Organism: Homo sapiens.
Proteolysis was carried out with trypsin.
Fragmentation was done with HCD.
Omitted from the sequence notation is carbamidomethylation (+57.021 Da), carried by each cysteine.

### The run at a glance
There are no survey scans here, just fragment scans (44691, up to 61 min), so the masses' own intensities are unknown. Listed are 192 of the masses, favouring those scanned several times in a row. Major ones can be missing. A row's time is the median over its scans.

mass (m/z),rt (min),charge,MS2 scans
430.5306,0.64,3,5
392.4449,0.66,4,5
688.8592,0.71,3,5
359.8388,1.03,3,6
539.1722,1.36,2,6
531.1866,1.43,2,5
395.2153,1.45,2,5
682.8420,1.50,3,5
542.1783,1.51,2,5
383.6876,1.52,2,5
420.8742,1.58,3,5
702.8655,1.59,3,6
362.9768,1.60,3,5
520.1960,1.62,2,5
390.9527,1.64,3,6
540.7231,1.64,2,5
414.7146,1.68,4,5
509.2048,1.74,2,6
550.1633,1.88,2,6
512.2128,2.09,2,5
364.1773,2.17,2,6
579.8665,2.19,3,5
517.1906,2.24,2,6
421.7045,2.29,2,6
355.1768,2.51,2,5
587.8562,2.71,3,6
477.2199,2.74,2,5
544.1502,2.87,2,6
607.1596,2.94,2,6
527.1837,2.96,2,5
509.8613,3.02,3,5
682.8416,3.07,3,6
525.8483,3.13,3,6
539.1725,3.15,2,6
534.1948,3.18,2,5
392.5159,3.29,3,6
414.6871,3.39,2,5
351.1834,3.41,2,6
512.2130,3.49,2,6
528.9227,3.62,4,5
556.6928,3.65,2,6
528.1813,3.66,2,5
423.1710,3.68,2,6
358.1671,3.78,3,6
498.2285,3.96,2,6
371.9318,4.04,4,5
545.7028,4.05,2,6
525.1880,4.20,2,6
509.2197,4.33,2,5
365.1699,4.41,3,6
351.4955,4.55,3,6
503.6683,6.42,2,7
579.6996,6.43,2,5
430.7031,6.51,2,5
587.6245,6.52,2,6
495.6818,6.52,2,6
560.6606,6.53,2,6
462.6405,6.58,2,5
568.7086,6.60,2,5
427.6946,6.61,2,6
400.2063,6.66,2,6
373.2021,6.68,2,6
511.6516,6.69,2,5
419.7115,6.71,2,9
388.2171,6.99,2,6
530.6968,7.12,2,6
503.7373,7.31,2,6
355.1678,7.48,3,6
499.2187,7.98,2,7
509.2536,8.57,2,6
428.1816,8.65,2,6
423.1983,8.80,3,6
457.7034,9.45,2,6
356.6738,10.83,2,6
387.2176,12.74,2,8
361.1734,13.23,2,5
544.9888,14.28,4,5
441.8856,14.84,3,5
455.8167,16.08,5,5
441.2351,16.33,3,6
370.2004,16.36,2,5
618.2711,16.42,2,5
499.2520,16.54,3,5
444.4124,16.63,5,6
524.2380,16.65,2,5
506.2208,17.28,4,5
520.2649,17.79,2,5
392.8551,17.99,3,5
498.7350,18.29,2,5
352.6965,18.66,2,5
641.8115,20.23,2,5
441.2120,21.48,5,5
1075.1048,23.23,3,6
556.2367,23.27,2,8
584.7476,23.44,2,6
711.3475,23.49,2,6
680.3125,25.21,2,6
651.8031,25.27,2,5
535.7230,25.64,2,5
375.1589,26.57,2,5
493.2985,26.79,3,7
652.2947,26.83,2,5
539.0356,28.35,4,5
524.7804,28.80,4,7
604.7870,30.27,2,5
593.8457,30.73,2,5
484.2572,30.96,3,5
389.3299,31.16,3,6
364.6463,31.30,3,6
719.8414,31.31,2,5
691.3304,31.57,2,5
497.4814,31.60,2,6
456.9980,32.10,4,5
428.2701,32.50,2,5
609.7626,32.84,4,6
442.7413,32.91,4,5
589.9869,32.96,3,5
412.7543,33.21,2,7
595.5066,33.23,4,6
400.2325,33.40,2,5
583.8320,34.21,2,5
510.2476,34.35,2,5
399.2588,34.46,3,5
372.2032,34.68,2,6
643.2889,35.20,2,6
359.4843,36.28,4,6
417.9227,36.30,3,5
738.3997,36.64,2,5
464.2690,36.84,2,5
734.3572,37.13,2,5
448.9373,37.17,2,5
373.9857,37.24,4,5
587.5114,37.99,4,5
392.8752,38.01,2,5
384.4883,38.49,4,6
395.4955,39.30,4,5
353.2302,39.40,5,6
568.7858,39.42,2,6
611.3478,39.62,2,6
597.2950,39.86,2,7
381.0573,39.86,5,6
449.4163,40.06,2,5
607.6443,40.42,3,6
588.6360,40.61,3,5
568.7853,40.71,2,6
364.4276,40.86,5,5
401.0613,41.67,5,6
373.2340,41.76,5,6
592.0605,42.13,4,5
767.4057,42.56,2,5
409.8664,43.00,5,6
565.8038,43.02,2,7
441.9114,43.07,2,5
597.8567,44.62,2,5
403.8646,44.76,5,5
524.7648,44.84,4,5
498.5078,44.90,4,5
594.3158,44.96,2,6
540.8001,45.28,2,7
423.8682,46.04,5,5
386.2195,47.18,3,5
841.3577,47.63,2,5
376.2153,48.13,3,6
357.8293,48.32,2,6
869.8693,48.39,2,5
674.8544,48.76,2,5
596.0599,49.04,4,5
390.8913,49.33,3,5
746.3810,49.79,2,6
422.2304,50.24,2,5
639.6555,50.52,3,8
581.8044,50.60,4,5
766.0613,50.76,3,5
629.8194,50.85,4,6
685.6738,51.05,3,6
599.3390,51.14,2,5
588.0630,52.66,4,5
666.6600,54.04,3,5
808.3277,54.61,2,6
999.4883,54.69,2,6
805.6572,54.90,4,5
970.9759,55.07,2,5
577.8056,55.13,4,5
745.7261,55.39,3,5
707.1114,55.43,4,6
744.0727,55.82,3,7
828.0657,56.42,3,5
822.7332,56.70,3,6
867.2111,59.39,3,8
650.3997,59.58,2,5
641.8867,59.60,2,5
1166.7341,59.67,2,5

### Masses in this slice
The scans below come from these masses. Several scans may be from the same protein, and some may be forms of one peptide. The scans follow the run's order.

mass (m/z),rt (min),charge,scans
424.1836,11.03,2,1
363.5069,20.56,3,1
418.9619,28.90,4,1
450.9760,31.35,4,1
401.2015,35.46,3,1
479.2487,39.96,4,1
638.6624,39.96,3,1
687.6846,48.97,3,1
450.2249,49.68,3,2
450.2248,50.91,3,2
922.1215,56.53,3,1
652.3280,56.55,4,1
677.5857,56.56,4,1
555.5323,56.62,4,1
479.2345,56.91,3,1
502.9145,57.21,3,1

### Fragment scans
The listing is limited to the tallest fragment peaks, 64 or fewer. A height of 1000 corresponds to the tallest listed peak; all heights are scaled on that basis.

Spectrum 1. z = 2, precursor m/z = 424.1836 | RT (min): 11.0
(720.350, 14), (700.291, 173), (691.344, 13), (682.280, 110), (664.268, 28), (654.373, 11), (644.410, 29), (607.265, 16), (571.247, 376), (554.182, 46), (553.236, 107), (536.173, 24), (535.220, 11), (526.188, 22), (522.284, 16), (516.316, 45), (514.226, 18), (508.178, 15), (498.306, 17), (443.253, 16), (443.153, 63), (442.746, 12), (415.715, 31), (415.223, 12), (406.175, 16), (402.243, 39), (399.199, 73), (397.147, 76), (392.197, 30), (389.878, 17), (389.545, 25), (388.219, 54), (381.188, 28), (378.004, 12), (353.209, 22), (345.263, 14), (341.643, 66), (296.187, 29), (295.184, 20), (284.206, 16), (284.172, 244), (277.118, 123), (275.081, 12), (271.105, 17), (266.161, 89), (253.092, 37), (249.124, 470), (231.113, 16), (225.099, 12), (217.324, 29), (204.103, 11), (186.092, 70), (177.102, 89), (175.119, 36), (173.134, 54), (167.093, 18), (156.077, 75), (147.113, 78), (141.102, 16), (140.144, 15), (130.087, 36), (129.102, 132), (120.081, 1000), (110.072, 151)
Call: FEGDDHK
Confidence in the match: very strong
Peaks accounted for: 147.113 (y1), 284.172 (y2), 399.199 (y3), 514.226 (y4), 571.247 (y5), 700.291 (y6), 277.118 (b2), 129.102 (y1-H2O), 130.087 (y1-NH3), 266.161 (y2-H2O), 381.188 (y3-H2O), 553.236 (y5-H2O), 682.280 (y6-H2O), 341.643 (y6-H2O^2), 249.124 (a2), 225.099 (DH-CO internal), 253.092 (DH internal), 110.072 (immonium H), 120.081 (immonium F)

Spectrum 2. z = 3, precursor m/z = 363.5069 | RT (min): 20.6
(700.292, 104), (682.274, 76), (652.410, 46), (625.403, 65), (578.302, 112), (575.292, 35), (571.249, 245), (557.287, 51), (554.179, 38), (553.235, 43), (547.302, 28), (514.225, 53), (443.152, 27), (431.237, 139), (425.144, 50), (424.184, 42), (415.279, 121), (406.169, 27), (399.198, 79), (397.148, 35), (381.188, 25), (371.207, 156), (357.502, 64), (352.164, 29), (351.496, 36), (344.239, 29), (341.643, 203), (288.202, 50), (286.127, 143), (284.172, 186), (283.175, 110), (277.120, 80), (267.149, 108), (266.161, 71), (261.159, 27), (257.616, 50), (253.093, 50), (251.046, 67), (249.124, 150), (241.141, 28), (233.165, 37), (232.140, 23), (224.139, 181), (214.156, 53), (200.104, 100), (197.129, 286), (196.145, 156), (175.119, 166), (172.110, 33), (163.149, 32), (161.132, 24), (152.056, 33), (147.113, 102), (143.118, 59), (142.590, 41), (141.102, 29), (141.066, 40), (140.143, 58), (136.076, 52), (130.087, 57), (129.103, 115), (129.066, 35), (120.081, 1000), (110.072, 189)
Against scan 1, the neutral mass is about 241.15 Da heavier. Shared peaks include scan 1's y1, y2, y3, y4, y5 and y6.
Call: QLFEGDDHK
Confidence in the match: very strong
Peaks accounted for: 147.113 (y1), 284.172 (y2), 142.590 (y2^2), 399.198 (y3), 200.104 (y3^2), 514.225 (y4), 257.616 (y4^2), 571.249 (y5), 286.127 (y5^2), 700.292 (y6), 424.184 (y7^2), 129.103 (y1-H2O), 130.087 (y1-NH3), 266.161 (y2-H2O), 267.149 (y2-NH3), 381.188 (y3-H2O), 553.235 (y5-H2O), 277.120 (y5-H2O^2), 682.274 (y6-H2O), 341.643 (y6-H2O^2), 224.139 (b2-H2O), 371.207 (b3-H2O), 214.156 (a2), 357.502 (prec-H2O^3), 233.165 (LF-CO internal), 253.093 (DH internal), 261.159 (LF internal), 425.144 (GDDH internal), 110.072 (immonium H), 120.081 (immonium F)

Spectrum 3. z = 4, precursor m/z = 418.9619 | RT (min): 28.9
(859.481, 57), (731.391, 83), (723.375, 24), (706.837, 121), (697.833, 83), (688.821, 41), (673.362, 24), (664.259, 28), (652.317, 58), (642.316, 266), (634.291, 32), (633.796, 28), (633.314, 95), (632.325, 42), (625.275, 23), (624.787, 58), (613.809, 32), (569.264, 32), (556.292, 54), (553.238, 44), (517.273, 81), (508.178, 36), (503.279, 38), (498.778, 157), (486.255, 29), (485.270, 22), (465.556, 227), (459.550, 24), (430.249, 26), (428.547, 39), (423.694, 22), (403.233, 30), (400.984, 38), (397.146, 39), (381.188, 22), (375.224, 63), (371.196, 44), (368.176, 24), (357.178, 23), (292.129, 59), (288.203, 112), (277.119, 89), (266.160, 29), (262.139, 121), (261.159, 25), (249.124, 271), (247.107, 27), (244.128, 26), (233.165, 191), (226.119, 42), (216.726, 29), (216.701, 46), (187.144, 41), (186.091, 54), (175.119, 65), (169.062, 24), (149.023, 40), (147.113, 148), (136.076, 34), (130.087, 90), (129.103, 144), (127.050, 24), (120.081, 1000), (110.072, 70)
Call: LFEGDDHKVEQLDK
Confidence in the match: very strong
Peaks accounted for: 147.113 (y1), 262.139 (y2), 375.224 (y3), 503.279 (y4), 632.325 (y5), 731.391 (y6), 859.481 (y7), 430.249 (y7^2), 498.778 (y8^2), 556.292 (y9^2), 371.196 (y9^3), 613.809 (y10^2), 642.316 (y11^2), 428.547 (y11^3), 706.837 (y12^2), 261.159 (b2), 129.103 (y1-H2O), 130.087 (y1-NH3), 244.128 (y2-H2O), 485.270 (y4-H2O), 486.255 (y4-NH3), 633.314 (y11-H2O^2), 633.796 (y11-NH3^2), 697.833 (b12-NH3^2), 233.165 (a2), 249.124 (FE-CO internal), 266.160 (HK internal), 277.119 (FE internal), 357.178 (VEQ internal), 381.188 (DHK internal), 110.072 (immonium H), 120.081 (immonium F)

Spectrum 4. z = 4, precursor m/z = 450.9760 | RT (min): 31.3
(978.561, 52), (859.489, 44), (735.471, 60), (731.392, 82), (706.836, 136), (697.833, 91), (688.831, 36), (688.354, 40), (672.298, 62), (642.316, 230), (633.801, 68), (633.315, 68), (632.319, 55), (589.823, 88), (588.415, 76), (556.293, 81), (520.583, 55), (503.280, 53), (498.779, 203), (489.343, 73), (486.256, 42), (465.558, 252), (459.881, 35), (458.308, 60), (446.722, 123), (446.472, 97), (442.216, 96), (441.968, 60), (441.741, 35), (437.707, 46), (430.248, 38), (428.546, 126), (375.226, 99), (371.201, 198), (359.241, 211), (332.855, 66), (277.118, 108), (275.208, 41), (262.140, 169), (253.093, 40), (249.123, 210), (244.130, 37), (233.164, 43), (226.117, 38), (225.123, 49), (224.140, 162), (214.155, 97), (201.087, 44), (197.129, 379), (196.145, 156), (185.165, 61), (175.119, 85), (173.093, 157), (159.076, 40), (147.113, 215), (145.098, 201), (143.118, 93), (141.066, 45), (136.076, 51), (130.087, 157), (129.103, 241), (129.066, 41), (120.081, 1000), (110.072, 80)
Relative to scan 3, this peptide measures about 128.06 Da heavier. The peaks in common include that scan's y7, y7^2, y8^2, y9^2, y9^3, y11^2, y11^3 and y12^2.
Call: QLFEGDDHKVEQLDK
Confidence in the match: very strong
Peaks accounted for: 147.113 (y1), 262.140 (y2), 375.226 (y3), 503.280 (y4), 632.319 (y5), 731.392 (y6), 859.489 (y7), 430.248 (y7^2), 498.779 (y8^2), 332.855 (y8^3), 556.293 (y9^2), 371.201 (y9^3), 642.316 (y11^2), 428.546 (y11^3), 706.836 (y12^2), 520.583 (y13^3), 129.103 (y1-H2O), 130.087 (y1-NH3), 244.130 (y2-H2O), 486.256 (y4-NH3), 633.315 (y11-H2O^2), 633.801 (y11-NH3^2), 697.833 (y12-H2O^2), 224.140 (b2-H2O), 225.123 (b2-NH3), 672.298 (b6-H2O), 214.155 (a2), 446.472 (prec-H2O^4), 446.722 (prec-NH3^4), 249.123 (FE-CO internal), 253.093 (DH internal), 277.118 (FE internal), 110.072 (immonium H), 120.081 (immonium F)

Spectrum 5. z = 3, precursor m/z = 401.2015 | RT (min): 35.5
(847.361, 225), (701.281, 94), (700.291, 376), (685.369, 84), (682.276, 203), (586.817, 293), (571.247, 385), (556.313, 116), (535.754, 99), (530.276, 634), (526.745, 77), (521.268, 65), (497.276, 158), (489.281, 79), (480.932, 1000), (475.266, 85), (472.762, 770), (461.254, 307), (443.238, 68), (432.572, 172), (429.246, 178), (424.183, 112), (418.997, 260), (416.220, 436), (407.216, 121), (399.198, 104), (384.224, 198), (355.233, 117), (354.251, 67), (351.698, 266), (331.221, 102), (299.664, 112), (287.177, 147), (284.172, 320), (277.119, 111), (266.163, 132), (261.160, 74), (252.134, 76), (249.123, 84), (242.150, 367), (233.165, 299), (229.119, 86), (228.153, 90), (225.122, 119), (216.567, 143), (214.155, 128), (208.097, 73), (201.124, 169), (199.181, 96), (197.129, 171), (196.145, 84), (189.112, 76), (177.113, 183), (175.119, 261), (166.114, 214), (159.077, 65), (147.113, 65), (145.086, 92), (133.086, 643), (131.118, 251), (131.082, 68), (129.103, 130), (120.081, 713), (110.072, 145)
Compared with scan 2, the neutral mass is about 113.08 Da heavier. Recurring here: that scan's y1, y2, y3, y5, y6 and y7^2.
Call: LQLFEGDDHK
Confidence in the match: very strong
Peaks accounted for: 147.113 (y1), 284.172 (y2), 399.198 (y3), 571.247 (y5), 700.291 (y6), 847.361 (y7), 424.183 (y7^2), 242.150 (b2), 355.233 (b3), 129.103 (y1-H2O), 266.163 (y2-H2O), 277.119 (y5-H2O^2), 682.276 (y6-H2O), 535.754 (y9-H2O^2), 225.122 (b2-NH3), 214.155 (a2), 110.072 (immonium H), 120.081 (immonium F)

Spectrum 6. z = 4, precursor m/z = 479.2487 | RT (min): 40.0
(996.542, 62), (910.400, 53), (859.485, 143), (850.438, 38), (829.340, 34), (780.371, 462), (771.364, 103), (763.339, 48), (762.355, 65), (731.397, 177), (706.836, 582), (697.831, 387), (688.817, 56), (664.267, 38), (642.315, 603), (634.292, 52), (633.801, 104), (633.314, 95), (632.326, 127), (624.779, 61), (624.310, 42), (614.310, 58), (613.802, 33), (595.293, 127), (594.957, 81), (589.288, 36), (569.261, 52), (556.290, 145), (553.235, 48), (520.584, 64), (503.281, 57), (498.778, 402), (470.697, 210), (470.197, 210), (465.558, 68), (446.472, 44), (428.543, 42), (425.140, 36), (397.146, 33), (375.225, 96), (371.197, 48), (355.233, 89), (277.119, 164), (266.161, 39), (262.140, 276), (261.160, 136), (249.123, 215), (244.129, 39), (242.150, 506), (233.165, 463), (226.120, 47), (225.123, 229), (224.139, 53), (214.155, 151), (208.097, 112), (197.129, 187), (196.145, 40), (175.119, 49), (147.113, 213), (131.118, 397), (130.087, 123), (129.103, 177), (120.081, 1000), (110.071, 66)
Compared with scan 4, the neutral mass is about 113.09 Da heavier. The peaks in common include scan 4's y7, y8^2, y9^2, y9^3, y11^2, y11^3, y12^2 and y13^3.
Call: LQLFEGDDHKVEQLDK
Confidence in the match: very strong
Peaks accounted for: 147.113 (y1), 262.140 (y2), 375.225 (y3), 503.281 (y4), 632.326 (y5), 731.397 (y6), 859.485 (y7), 996.542 (y8), 498.778 (y8^2), 556.290 (y9^2), 371.197 (y9^3), 613.802 (y10^2), 642.315 (y11^2), 428.543 (y11^3), 706.836 (y12^2), 780.371 (y13^2), 520.584 (y13^3), 242.150 (b2), 355.233 (b3), 129.103 (y1-H2O), 130.087 (y1-NH3), 244.129 (y2-H2O), 633.801 (y11-NH3^2), 771.364 (y13-H2O^2), 224.139 (b2-H2O), 225.123 (b2-NH3), 633.314 (b11-NH3^2), 697.831 (b12-NH3^2), 214.155 (a2), 233.165 (LF-CO internal), 249.123 (FE-CO internal), 261.160 (LF internal), 266.161 (HK internal), 277.119 (FE internal), 425.140 (GDDH internal), 110.071 (immonium H), 120.081 (immonium F)

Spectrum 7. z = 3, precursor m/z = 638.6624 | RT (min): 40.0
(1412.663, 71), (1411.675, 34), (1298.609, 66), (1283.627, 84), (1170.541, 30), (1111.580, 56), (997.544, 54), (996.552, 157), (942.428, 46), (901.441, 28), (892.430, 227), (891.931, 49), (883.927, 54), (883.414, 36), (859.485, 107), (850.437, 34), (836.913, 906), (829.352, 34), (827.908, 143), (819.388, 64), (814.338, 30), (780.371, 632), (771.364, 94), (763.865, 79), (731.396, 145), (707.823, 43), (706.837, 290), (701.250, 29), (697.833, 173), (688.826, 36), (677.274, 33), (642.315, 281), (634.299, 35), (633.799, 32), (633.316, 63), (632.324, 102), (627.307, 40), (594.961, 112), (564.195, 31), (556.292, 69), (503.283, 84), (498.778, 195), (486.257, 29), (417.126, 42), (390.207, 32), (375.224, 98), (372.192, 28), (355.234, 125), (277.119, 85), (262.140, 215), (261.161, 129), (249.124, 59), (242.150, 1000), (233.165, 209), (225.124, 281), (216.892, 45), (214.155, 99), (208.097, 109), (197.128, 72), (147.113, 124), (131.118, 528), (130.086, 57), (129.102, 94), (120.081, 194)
The same neutral mass as scan 6, in a different charge state and at about the same time. Recurring here: that scan's y6, y7, y8, y8^2, y9^2, y11^2, y12^2 and y13^2.
Call: LQLFEGDDHKVEQLDK
Confidence in the match: very strong
Peaks accounted for: 147.113 (y1), 262.140 (y2), 375.224 (y3), 503.283 (y4), 632.324 (y5), 731.396 (y6), 859.485 (y7), 996.552 (y8), 498.778 (y8^2), 1111.580 (y9), 556.292 (y9^2), 1283.627 (y11), 642.315 (y11^2), 1412.663 (y12), 706.837 (y12^2), 780.371 (y13^2), 836.913 (y14^2), 242.150 (b2), 355.234 (b3), 1411.675 (b12), 129.102 (y1-H2O), 130.086 (y1-NH3), 486.257 (y4-NH3), 633.799 (y11-NH3^2), 771.364 (y13-H2O^2), 827.908 (y14-H2O^2), 891.931 (y15-H2O^2), 892.430 (y15-NH3^2), 225.124 (b2-NH3), 633.316 (b11-NH3^2), 697.833 (b12-NH3^2), 214.155 (a2), 233.165 (LF-CO internal), 249.124 (FE-CO internal), 261.161 (LF internal), 277.119 (FE internal), 417.126 (EGDD internal), 120.081 (immonium F), 634.299 (y11-NH3^2 isotope)

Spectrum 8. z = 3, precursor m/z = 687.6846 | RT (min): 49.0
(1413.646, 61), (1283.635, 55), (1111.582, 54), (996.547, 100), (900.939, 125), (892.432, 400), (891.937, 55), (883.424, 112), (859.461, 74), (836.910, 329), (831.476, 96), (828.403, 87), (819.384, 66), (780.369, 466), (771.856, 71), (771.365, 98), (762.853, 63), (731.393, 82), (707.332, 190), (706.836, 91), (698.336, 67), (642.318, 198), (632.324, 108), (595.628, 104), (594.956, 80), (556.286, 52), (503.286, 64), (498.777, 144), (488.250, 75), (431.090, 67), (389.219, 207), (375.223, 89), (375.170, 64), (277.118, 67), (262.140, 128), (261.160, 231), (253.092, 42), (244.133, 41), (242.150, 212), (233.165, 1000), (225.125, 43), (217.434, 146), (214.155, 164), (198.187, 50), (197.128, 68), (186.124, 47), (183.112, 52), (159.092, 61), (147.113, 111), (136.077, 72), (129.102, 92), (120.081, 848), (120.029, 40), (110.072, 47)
Against scan 6, the neutral mass is about 147.07 Da heavier. The peaks in common include that scan's y5, y6, y8, y8^2, y9^2, y11^2, y12^2 and y13^2. Moved by the same mass: scan 6's b2 to 389.219 (b3 here).
Call: FLQLFEGDDHKVEQLDK
Confidence in the match: very strong
Peaks accounted for: 147.113 (y1), 262.140 (y2), 375.223 (y3), 503.286 (y4), 632.324 (y5), 731.393 (y6), 996.547 (y8), 498.777 (y8^2), 1111.582 (y9), 556.286 (y9^2), 1283.635 (y11), 642.318 (y11^2), 706.836 (y12^2), 780.369 (y13^2), 836.910 (y14^2), 900.939 (y15^2), 261.160 (b2), 389.219 (b3), 129.102 (y1-H2O), 244.133 (y2-H2O), 771.856 (y13-NH3^2), 828.403 (y14-NH3^2), 892.432 (y15-NH3^2), 771.365 (b13-NH3^2), 891.937 (b15-NH3^2), 233.165 (a2), 214.155 (LQ-CO internal), 242.150 (LQ internal), 253.092 (DH internal), 277.118 (FE internal), 110.072 (immonium H), 120.081 (immonium F)

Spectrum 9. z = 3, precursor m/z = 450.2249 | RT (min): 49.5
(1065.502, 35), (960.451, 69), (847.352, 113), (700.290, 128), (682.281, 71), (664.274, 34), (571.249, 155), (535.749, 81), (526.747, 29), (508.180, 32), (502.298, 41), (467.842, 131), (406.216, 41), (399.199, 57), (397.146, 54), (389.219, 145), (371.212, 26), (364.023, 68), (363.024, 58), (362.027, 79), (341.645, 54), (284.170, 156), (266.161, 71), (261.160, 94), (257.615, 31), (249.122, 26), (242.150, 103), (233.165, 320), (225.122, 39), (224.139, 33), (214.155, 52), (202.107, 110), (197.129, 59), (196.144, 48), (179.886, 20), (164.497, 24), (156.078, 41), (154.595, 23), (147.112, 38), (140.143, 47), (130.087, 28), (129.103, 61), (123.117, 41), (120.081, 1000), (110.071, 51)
Compared with scan 5, this peptide measures about 147.07 Da heavier. The peaks in common include that scan's y1, y2, y3, y5, y6 and y7. Moved by the same mass: scan 5's b2 to 389.219 (b3 here), b3 to 502.298 (b4 here).
Call: FLQLFEGDDHK
Confidence in the match: very strong
Peaks accounted for: 147.112 (y1), 284.170 (y2), 399.199 (y3), 257.615 (y4^2), 571.249 (y5), 700.290 (y6), 847.352 (y7), 960.451 (y8), 261.160 (b2), 389.219 (b3), 502.298 (b4), 1065.502 (b9), 129.103 (y1-H2O), 130.087 (y1-NH3), 266.161 (y2-H2O), 682.281 (y6-H2O), 341.645 (y6-H2O^2), 535.749 (y9-H2O^2), 371.212 (b3-H2O), 233.165 (a2), 214.155 (LQ-CO internal), 242.150 (LQ internal), 110.071 (immonium H), 120.081 (immonium F)

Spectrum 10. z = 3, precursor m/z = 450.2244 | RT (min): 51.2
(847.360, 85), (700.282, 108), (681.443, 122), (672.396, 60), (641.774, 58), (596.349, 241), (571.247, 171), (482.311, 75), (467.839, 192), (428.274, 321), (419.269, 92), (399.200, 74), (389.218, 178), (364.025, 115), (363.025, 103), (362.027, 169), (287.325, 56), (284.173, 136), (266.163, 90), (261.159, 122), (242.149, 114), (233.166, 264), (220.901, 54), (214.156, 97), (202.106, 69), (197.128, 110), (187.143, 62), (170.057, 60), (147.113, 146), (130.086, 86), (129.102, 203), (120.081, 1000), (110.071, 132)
Same precursor as scan 9, but 2 min later. Recurring here: scan 9's b2, b3, y1, y2, y3, y5 and y7.
Call: FLQLFEGDDHK
Confidence in the match: very strong
Peaks accounted for: 147.113 (y1), 284.173 (y2), 399.200 (y3), 571.247 (y5), 847.360 (y7), 261.159 (b2), 389.218 (b3), 129.102 (y1-H2O), 130.086 (y1-NH3), 266.163 (y2-H2O), 233.166 (a2), 214.156 (LQ-CO internal), 242.149 (LQ internal), 110.071 (immonium H), 120.081 (immonium F)

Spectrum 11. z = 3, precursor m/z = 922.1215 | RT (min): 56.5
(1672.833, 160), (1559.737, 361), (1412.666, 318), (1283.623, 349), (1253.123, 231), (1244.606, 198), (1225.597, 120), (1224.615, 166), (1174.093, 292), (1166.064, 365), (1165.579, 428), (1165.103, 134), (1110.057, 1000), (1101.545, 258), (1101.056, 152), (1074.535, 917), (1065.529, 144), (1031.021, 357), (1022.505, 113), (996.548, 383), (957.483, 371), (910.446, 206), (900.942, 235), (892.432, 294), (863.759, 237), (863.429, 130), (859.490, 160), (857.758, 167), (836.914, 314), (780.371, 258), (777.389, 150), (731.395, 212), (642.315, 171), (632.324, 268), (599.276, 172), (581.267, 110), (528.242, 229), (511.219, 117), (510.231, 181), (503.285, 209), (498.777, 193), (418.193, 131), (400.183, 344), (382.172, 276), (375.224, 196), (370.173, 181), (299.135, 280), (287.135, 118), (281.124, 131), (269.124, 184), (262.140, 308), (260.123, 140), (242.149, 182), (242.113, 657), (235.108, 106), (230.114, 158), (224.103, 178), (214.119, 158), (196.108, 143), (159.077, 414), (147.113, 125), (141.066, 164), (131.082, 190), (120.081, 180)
Against scan 8, the neutral mass is about 703.31 Da heavier. Recurring here: scan 8's y6, y8, y8^2, y11, y11^2, y13^2, y14^2 and y15^2.
Call: GTTGTQASFLQLFEGDDHKVEQLDK
Confidence in the match: very strong
Peaks accounted for: 147.113 (y1), 262.140 (y2), 375.224 (y3), 503.285 (y4), 632.324 (y5), 731.395 (y6), 859.490 (y7), 996.548 (y8), 498.777 (y8^2), 1283.623 (y11), 642.315 (y11^2), 1412.666 (y12), 1559.737 (y13), 780.371 (y13^2), 1672.833 (y14), 836.914 (y14^2), 900.942 (y15^2), 957.483 (y16^2), 1031.021 (y17^2), 1074.535 (y18^2), 1110.057 (y19^2), 1174.093 (y20^2), 1224.615 (y21^2), 1253.123 (y22^2), 159.077 (b2), 260.123 (b3), 418.193 (b5), 892.432 (y15-NH3^2), 1022.505 (y17-NH3^2), 1065.529 (y18-H2O^2), 1101.056 (y19-H2O^2), 1101.545 (y19-NH3^2), 1165.579 (y20-NH3^2), 1244.606 (y22-NH3^2), 141.066 (b2-H2O), 242.113 (b3-H2O), 299.135 (b4-H2O), 400.183 (b5-H2O), 528.242 (b6-H2O), 599.276 (b7-H2O), 131.082 (a2), 230.114 (TQ internal), 235.108 (SF internal), 242.149 (LQ internal), 269.124 (GTQ-H2O internal), 287.135 (GTQ internal), 120.081 (immonium F)

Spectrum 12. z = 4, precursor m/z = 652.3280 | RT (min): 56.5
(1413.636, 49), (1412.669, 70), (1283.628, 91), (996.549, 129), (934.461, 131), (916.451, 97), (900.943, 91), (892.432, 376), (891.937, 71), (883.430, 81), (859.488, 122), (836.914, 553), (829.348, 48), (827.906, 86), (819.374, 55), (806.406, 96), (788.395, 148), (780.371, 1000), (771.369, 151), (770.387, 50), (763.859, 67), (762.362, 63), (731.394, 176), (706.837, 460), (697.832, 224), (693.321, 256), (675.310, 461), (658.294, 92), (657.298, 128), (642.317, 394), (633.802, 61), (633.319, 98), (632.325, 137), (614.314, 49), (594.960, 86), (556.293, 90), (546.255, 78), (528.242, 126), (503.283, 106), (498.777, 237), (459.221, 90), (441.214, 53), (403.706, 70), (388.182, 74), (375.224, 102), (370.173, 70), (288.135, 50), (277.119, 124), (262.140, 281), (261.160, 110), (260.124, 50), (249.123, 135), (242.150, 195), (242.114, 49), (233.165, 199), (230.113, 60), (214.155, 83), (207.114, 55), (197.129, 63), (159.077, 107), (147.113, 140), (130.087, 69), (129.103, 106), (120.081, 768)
Compared with scan 11, this peptide measures about 158.06 Da lighter. Shared peaks include scan 11's y8, y8^2, y11, y11^2, y12, y13^2, y14^2 and y15^2.
Call: TGTQASFLQLFEGDDHKVEQLDK
Confidence in the match: very strong
Peaks accounted for: 147.113 (y1), 262.140 (y2), 375.224 (y3), 503.283 (y4), 632.325 (y5), 731.394 (y6), 859.488 (y7), 996.549 (y8), 498.777 (y8^2), 556.293 (y9^2), 1283.628 (y11), 642.317 (y11^2), 1412.669 (y12), 706.837 (y12^2), 780.371 (y13^2), 836.914 (y14^2), 900.943 (y15^2), 159.077 (b2), 260.124 (b3), 388.182 (b4), 459.221 (b5), 546.255 (b6), 693.321 (b7), 806.406 (b8), 934.461 (b9), 129.103 (y1-H2O), 130.087 (y1-NH3), 614.314 (y5-H2O), 633.802 (y11-NH3^2), 697.832 (y12-H2O^2), 771.369 (y13-H2O^2), 827.906 (y14-H2O^2), 891.937 (y15-H2O^2), 892.432 (y15-NH3^2), 242.114 (b3-H2O), 370.173 (b4-H2O), 441.214 (b5-H2O), 528.242 (b6-H2O), 675.310 (b7-H2O), 788.395 (b8-H2O), 916.451 (b9-H2O), 214.155 (LQ-CO internal), 230.113 (TQ internal), 233.165 (FL-CO internal), 242.150 (LQ internal), 249.123 (FE-CO internal), 261.160 (FL internal), 277.119 (FE internal), 120.081 (immonium F)

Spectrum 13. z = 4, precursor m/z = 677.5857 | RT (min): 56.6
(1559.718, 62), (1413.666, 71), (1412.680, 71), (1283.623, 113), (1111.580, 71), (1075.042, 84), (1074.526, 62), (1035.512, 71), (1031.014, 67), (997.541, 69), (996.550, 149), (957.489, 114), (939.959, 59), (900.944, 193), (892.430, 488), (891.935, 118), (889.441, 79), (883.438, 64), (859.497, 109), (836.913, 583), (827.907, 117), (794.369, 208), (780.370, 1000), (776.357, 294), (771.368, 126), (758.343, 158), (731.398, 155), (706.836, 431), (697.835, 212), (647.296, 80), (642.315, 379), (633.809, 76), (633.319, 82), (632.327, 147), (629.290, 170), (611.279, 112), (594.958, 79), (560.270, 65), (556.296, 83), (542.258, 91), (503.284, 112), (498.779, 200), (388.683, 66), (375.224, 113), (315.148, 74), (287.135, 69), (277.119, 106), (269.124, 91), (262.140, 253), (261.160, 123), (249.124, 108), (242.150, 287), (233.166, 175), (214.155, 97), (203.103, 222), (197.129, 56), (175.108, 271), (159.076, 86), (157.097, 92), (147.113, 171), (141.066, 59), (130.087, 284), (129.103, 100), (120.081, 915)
Against scan 11, this peptide measures about 57.03 Da lighter. Shared peaks include scan 11's y11^2, y12, y13^2, y14^2, y15^2, y16^2, y17^2 and y18^2.
Call: TTGTQASFLQLFEGDDHKVEQLDK
Confidence in the match: very strong
Peaks accounted for: 147.113 (y1), 262.140 (y2), 375.224 (y3), 503.284 (y4), 632.327 (y5), 731.398 (y6), 859.497 (y7), 996.550 (y8), 498.779 (y8^2), 1111.580 (y9), 556.296 (y9^2), 1283.623 (y11), 642.315 (y11^2), 1412.680 (y12), 706.836 (y12^2), 780.370 (y13^2), 836.913 (y14^2), 900.944 (y15^2), 957.489 (y16^2), 1031.014 (y17^2), 1074.526 (y18^2), 203.103 (b2), 560.270 (b6), 647.296 (b7), 794.369 (b8), 1035.512 (b10), 129.103 (y1-H2O), 130.087 (y1-NH3), 633.809 (y11-NH3^2), 697.835 (y12-H2O^2), 771.368 (y13-H2O^2), 827.907 (y14-H2O^2), 891.935 (y15-H2O^2), 892.430 (y15-NH3^2), 542.258 (b6-H2O), 629.290 (b7-H2O), 776.357 (b8-H2O), 889.441 (b9-H2O), 175.108 (a2), 141.066 (TG-H2O internal), 159.076 (TG internal), 214.155 (LQ-CO internal), 233.166 (FL-CO internal), 242.150 (LQ internal), 249.124 (FE-CO internal), 261.160 (FL internal), 269.124 (GTQ-H2O internal), 277.119 (FE internal), 287.135 (GTQ internal), 120.081 (immonium F)

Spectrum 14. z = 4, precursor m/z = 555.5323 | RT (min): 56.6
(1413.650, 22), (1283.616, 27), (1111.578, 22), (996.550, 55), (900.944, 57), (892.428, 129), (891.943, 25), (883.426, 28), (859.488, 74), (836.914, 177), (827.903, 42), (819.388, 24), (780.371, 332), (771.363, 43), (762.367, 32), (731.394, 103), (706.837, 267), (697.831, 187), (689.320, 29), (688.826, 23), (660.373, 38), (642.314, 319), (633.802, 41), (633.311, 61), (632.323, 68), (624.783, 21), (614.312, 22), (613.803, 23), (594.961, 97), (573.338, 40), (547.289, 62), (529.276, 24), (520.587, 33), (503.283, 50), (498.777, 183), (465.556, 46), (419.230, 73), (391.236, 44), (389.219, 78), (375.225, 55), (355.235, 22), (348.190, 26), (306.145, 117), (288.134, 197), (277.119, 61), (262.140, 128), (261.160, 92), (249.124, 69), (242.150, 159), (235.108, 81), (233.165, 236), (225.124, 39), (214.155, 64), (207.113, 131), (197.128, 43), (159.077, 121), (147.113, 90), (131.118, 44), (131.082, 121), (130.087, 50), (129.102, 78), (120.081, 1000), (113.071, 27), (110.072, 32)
Relative to scan 8, the neutral mass is about 158.07 Da heavier. The peaks in common include scan 8's y8^2, y9, y11, y11^2, y12^2, y13^2, y14^2 and y15^2. Shifted by that mass: scan 8's b2 to 419.230 (b4 here), b3 to 547.289 (b5 here).
Call: ASFLQLFEGDDHKVEQLDK
Confidence in the match: very strong
Peaks accounted for: 147.113 (y1), 262.140 (y2), 375.225 (y3), 503.283 (y4), 632.323 (y5), 731.394 (y6), 859.488 (y7), 996.550 (y8), 498.777 (y8^2), 1111.578 (y9), 613.803 (y10^2), 1283.616 (y11), 642.314 (y11^2), 706.837 (y12^2), 780.371 (y13^2), 520.587 (y13^3), 836.914 (y14^2), 900.944 (y15^2), 159.077 (b2), 306.145 (b3), 419.230 (b4), 547.289 (b5), 660.373 (b6), 129.102 (y1-H2O), 130.087 (y1-NH3), 614.312 (y5-H2O), 633.311 (y11-H2O^2), 633.802 (y11-NH3^2), 697.831 (y12-H2O^2), 771.363 (y13-H2O^2), 827.903 (y14-H2O^2), 891.943 (y15-H2O^2), 892.428 (y15-NH3^2), 288.134 (b3-H2O), 529.276 (b5-H2O), 131.082 (a2), 391.236 (a4), 207.113 (SF-CO internal), 214.155 (LQ-CO internal), 233.165 (FL-CO internal), 235.108 (SF internal), 242.150 (LQ internal), 249.124 (FE-CO internal), 261.160 (FL internal), 277.119 (FE internal), 348.190 (SFL internal), 355.235 (LQL internal), 389.219 (FLQ internal), 110.072 (immonium H), 120.081 (immonium F)

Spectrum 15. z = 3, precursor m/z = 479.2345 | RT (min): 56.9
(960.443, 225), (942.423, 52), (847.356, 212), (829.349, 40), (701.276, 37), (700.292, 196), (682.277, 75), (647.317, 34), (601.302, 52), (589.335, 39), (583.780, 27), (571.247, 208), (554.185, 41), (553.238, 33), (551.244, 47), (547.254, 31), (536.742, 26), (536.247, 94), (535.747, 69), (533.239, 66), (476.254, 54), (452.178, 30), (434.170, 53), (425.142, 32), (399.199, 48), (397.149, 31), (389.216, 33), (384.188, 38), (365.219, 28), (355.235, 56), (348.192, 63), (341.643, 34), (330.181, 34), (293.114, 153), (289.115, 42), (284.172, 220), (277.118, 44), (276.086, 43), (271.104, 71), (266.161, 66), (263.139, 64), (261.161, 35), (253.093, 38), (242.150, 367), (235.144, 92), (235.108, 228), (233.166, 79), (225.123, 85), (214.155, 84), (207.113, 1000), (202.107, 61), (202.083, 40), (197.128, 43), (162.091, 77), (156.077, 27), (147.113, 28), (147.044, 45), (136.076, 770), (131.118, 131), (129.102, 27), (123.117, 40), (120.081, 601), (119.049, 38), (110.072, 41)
Relative to scan 9, this peptide measures about 87.03 Da heavier. Recurring here: scan 9's y1, y2, y3, y5, y6, y7 and y8. Moved by the same mass: scan 9's b2 to 348.192 (b3 here), b3 to 476.254 (b4 here), b4 to 589.335 (b5 here).
Call: SFLQLFEGDDHK
Confidence in the match: very strong
Peaks accounted for: 147.113 (y1), 284.172 (y2), 399.199 (y3), 571.247 (y5), 700.292 (y6), 847.356 (y7), 960.443 (y8), 601.302 (y10^2), 235.108 (b2), 348.192 (b3), 476.254 (b4), 589.335 (b5), 129.102 (y1-H2O), 266.161 (y2-H2O), 553.238 (y5-H2O), 682.277 (y6-H2O), 341.643 (y6-H2O^2), 829.349 (y7-H2O), 535.747 (y9-H2O^2), 330.181 (b3-H2O), 207.113 (a2), 214.155 (LQ-CO internal), 233.166 (FL-CO internal), 242.150 (LQ internal), 253.093 (DH internal), 261.161 (FL internal), 277.118 (FE internal), 355.235 (LQL internal), 389.216 (FLQ internal), 425.142 (GDDH internal), 110.072 (immonium H), 120.081 (immonium F)

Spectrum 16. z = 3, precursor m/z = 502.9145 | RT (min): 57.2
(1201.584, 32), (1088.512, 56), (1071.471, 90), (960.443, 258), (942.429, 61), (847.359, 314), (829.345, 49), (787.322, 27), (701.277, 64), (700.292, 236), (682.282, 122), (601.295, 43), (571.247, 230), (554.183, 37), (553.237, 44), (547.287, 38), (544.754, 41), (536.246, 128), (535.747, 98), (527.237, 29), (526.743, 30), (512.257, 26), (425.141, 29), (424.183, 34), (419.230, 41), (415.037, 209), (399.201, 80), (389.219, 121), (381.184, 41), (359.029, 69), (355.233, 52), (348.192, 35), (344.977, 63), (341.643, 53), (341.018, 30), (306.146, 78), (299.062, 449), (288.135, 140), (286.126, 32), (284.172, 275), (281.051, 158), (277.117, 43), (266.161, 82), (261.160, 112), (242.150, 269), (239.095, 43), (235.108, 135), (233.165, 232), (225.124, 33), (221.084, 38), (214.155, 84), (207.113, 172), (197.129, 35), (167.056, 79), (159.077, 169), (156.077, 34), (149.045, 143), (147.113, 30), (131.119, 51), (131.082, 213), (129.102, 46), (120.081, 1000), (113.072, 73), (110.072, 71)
Relative to scan 15, the neutral mass is about 71.04 Da heavier. Shared peaks include scan 15's y1, y2, y3, y5, y6, y7, y8 and y10^2. Shifted by that mass: scan 15's b2 to 306.146 (b3 here), b3 to 419.230 (b4 here), b4 to 547.287 (b5 here).
Call: ASFLQLFEGDDHK
Confidence in the match: very strong
Peaks accounted for: 147.113 (y1), 284.172 (y2), 399.201 (y3), 571.247 (y5), 286.126 (y5^2), 700.292 (y6), 847.359 (y7), 424.183 (y7^2), 960.443 (y8), 1088.512 (y9), 544.754 (y9^2), 1201.584 (y10), 601.295 (y10^2), 159.077 (b2), 306.146 (b3), 419.230 (b4), 547.287 (b5), 129.102 (y1-H2O), 266.161 (y2-H2O), 381.184 (y3-H2O), 553.237 (y5-H2O), 682.282 (y6-H2O), 341.643 (y6-H2O^2), 829.345 (y7-H2O), 942.429 (y8-H2O), 1071.471 (y9-NH3), 535.747 (y9-H2O^2), 536.246 (y9-NH3^2), 288.135 (b3-H2O), 131.082 (a2), 207.113 (SF-CO internal), 214.155 (LQ-CO internal), 233.165 (FL-CO internal), 235.108 (SF internal), 242.150 (LQ internal), 261.160 (FL internal), 277.117 (FE internal), 348.192 (SFL internal), 355.233 (LQL internal), 389.219 (FLQ internal), 425.141 (GDDH internal), 110.072 (immonium H), 120.081 (immonium F)

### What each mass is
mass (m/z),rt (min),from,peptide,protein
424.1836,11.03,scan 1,FEGDDHK,ADSL
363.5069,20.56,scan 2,QLFEGDDHK,ADSL
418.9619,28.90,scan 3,LFEGDDHKVEQLDK,ADSL
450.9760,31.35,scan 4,QLFEGDDHKVEQLDK,ADSL
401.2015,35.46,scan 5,LQLFEGDDHK,ADSL
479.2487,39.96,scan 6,LQLFEGDDHKVEQLDK,ADSL
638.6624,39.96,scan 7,LQLFEGDDHKVEQLDK,ADSL
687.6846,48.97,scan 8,FLQLFEGDDHKVEQLDK,ADSL
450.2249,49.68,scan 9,FLQLFEGDDHK,ADSL
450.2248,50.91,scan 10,FLQLFEGDDHK,ADSL
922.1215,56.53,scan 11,GTTGTQASFLQLFEGDDHKVEQLDK,ADSL
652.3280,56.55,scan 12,TGTQASFLQLFEGDDHKVEQLDK,ADSL
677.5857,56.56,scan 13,TTGTQASFLQLFEGDDHKVEQLDK,ADSL
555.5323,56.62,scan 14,ASFLQLFEGDDHKVEQLDK,ADSL
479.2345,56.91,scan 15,SFLQLFEGDDHK,ADSL
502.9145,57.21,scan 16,ASFLQLFEGDDHK,ADSL

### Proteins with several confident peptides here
- Scans 1, 2, 3, 4, 5, 6, 7, 8, 9, 10, 11, 12, 13, 14, 15 and 16: 14 peptides of Adenylosuccinate lyase (ADSL, P30566). These scans cover residues 200-224 of its 484 residues.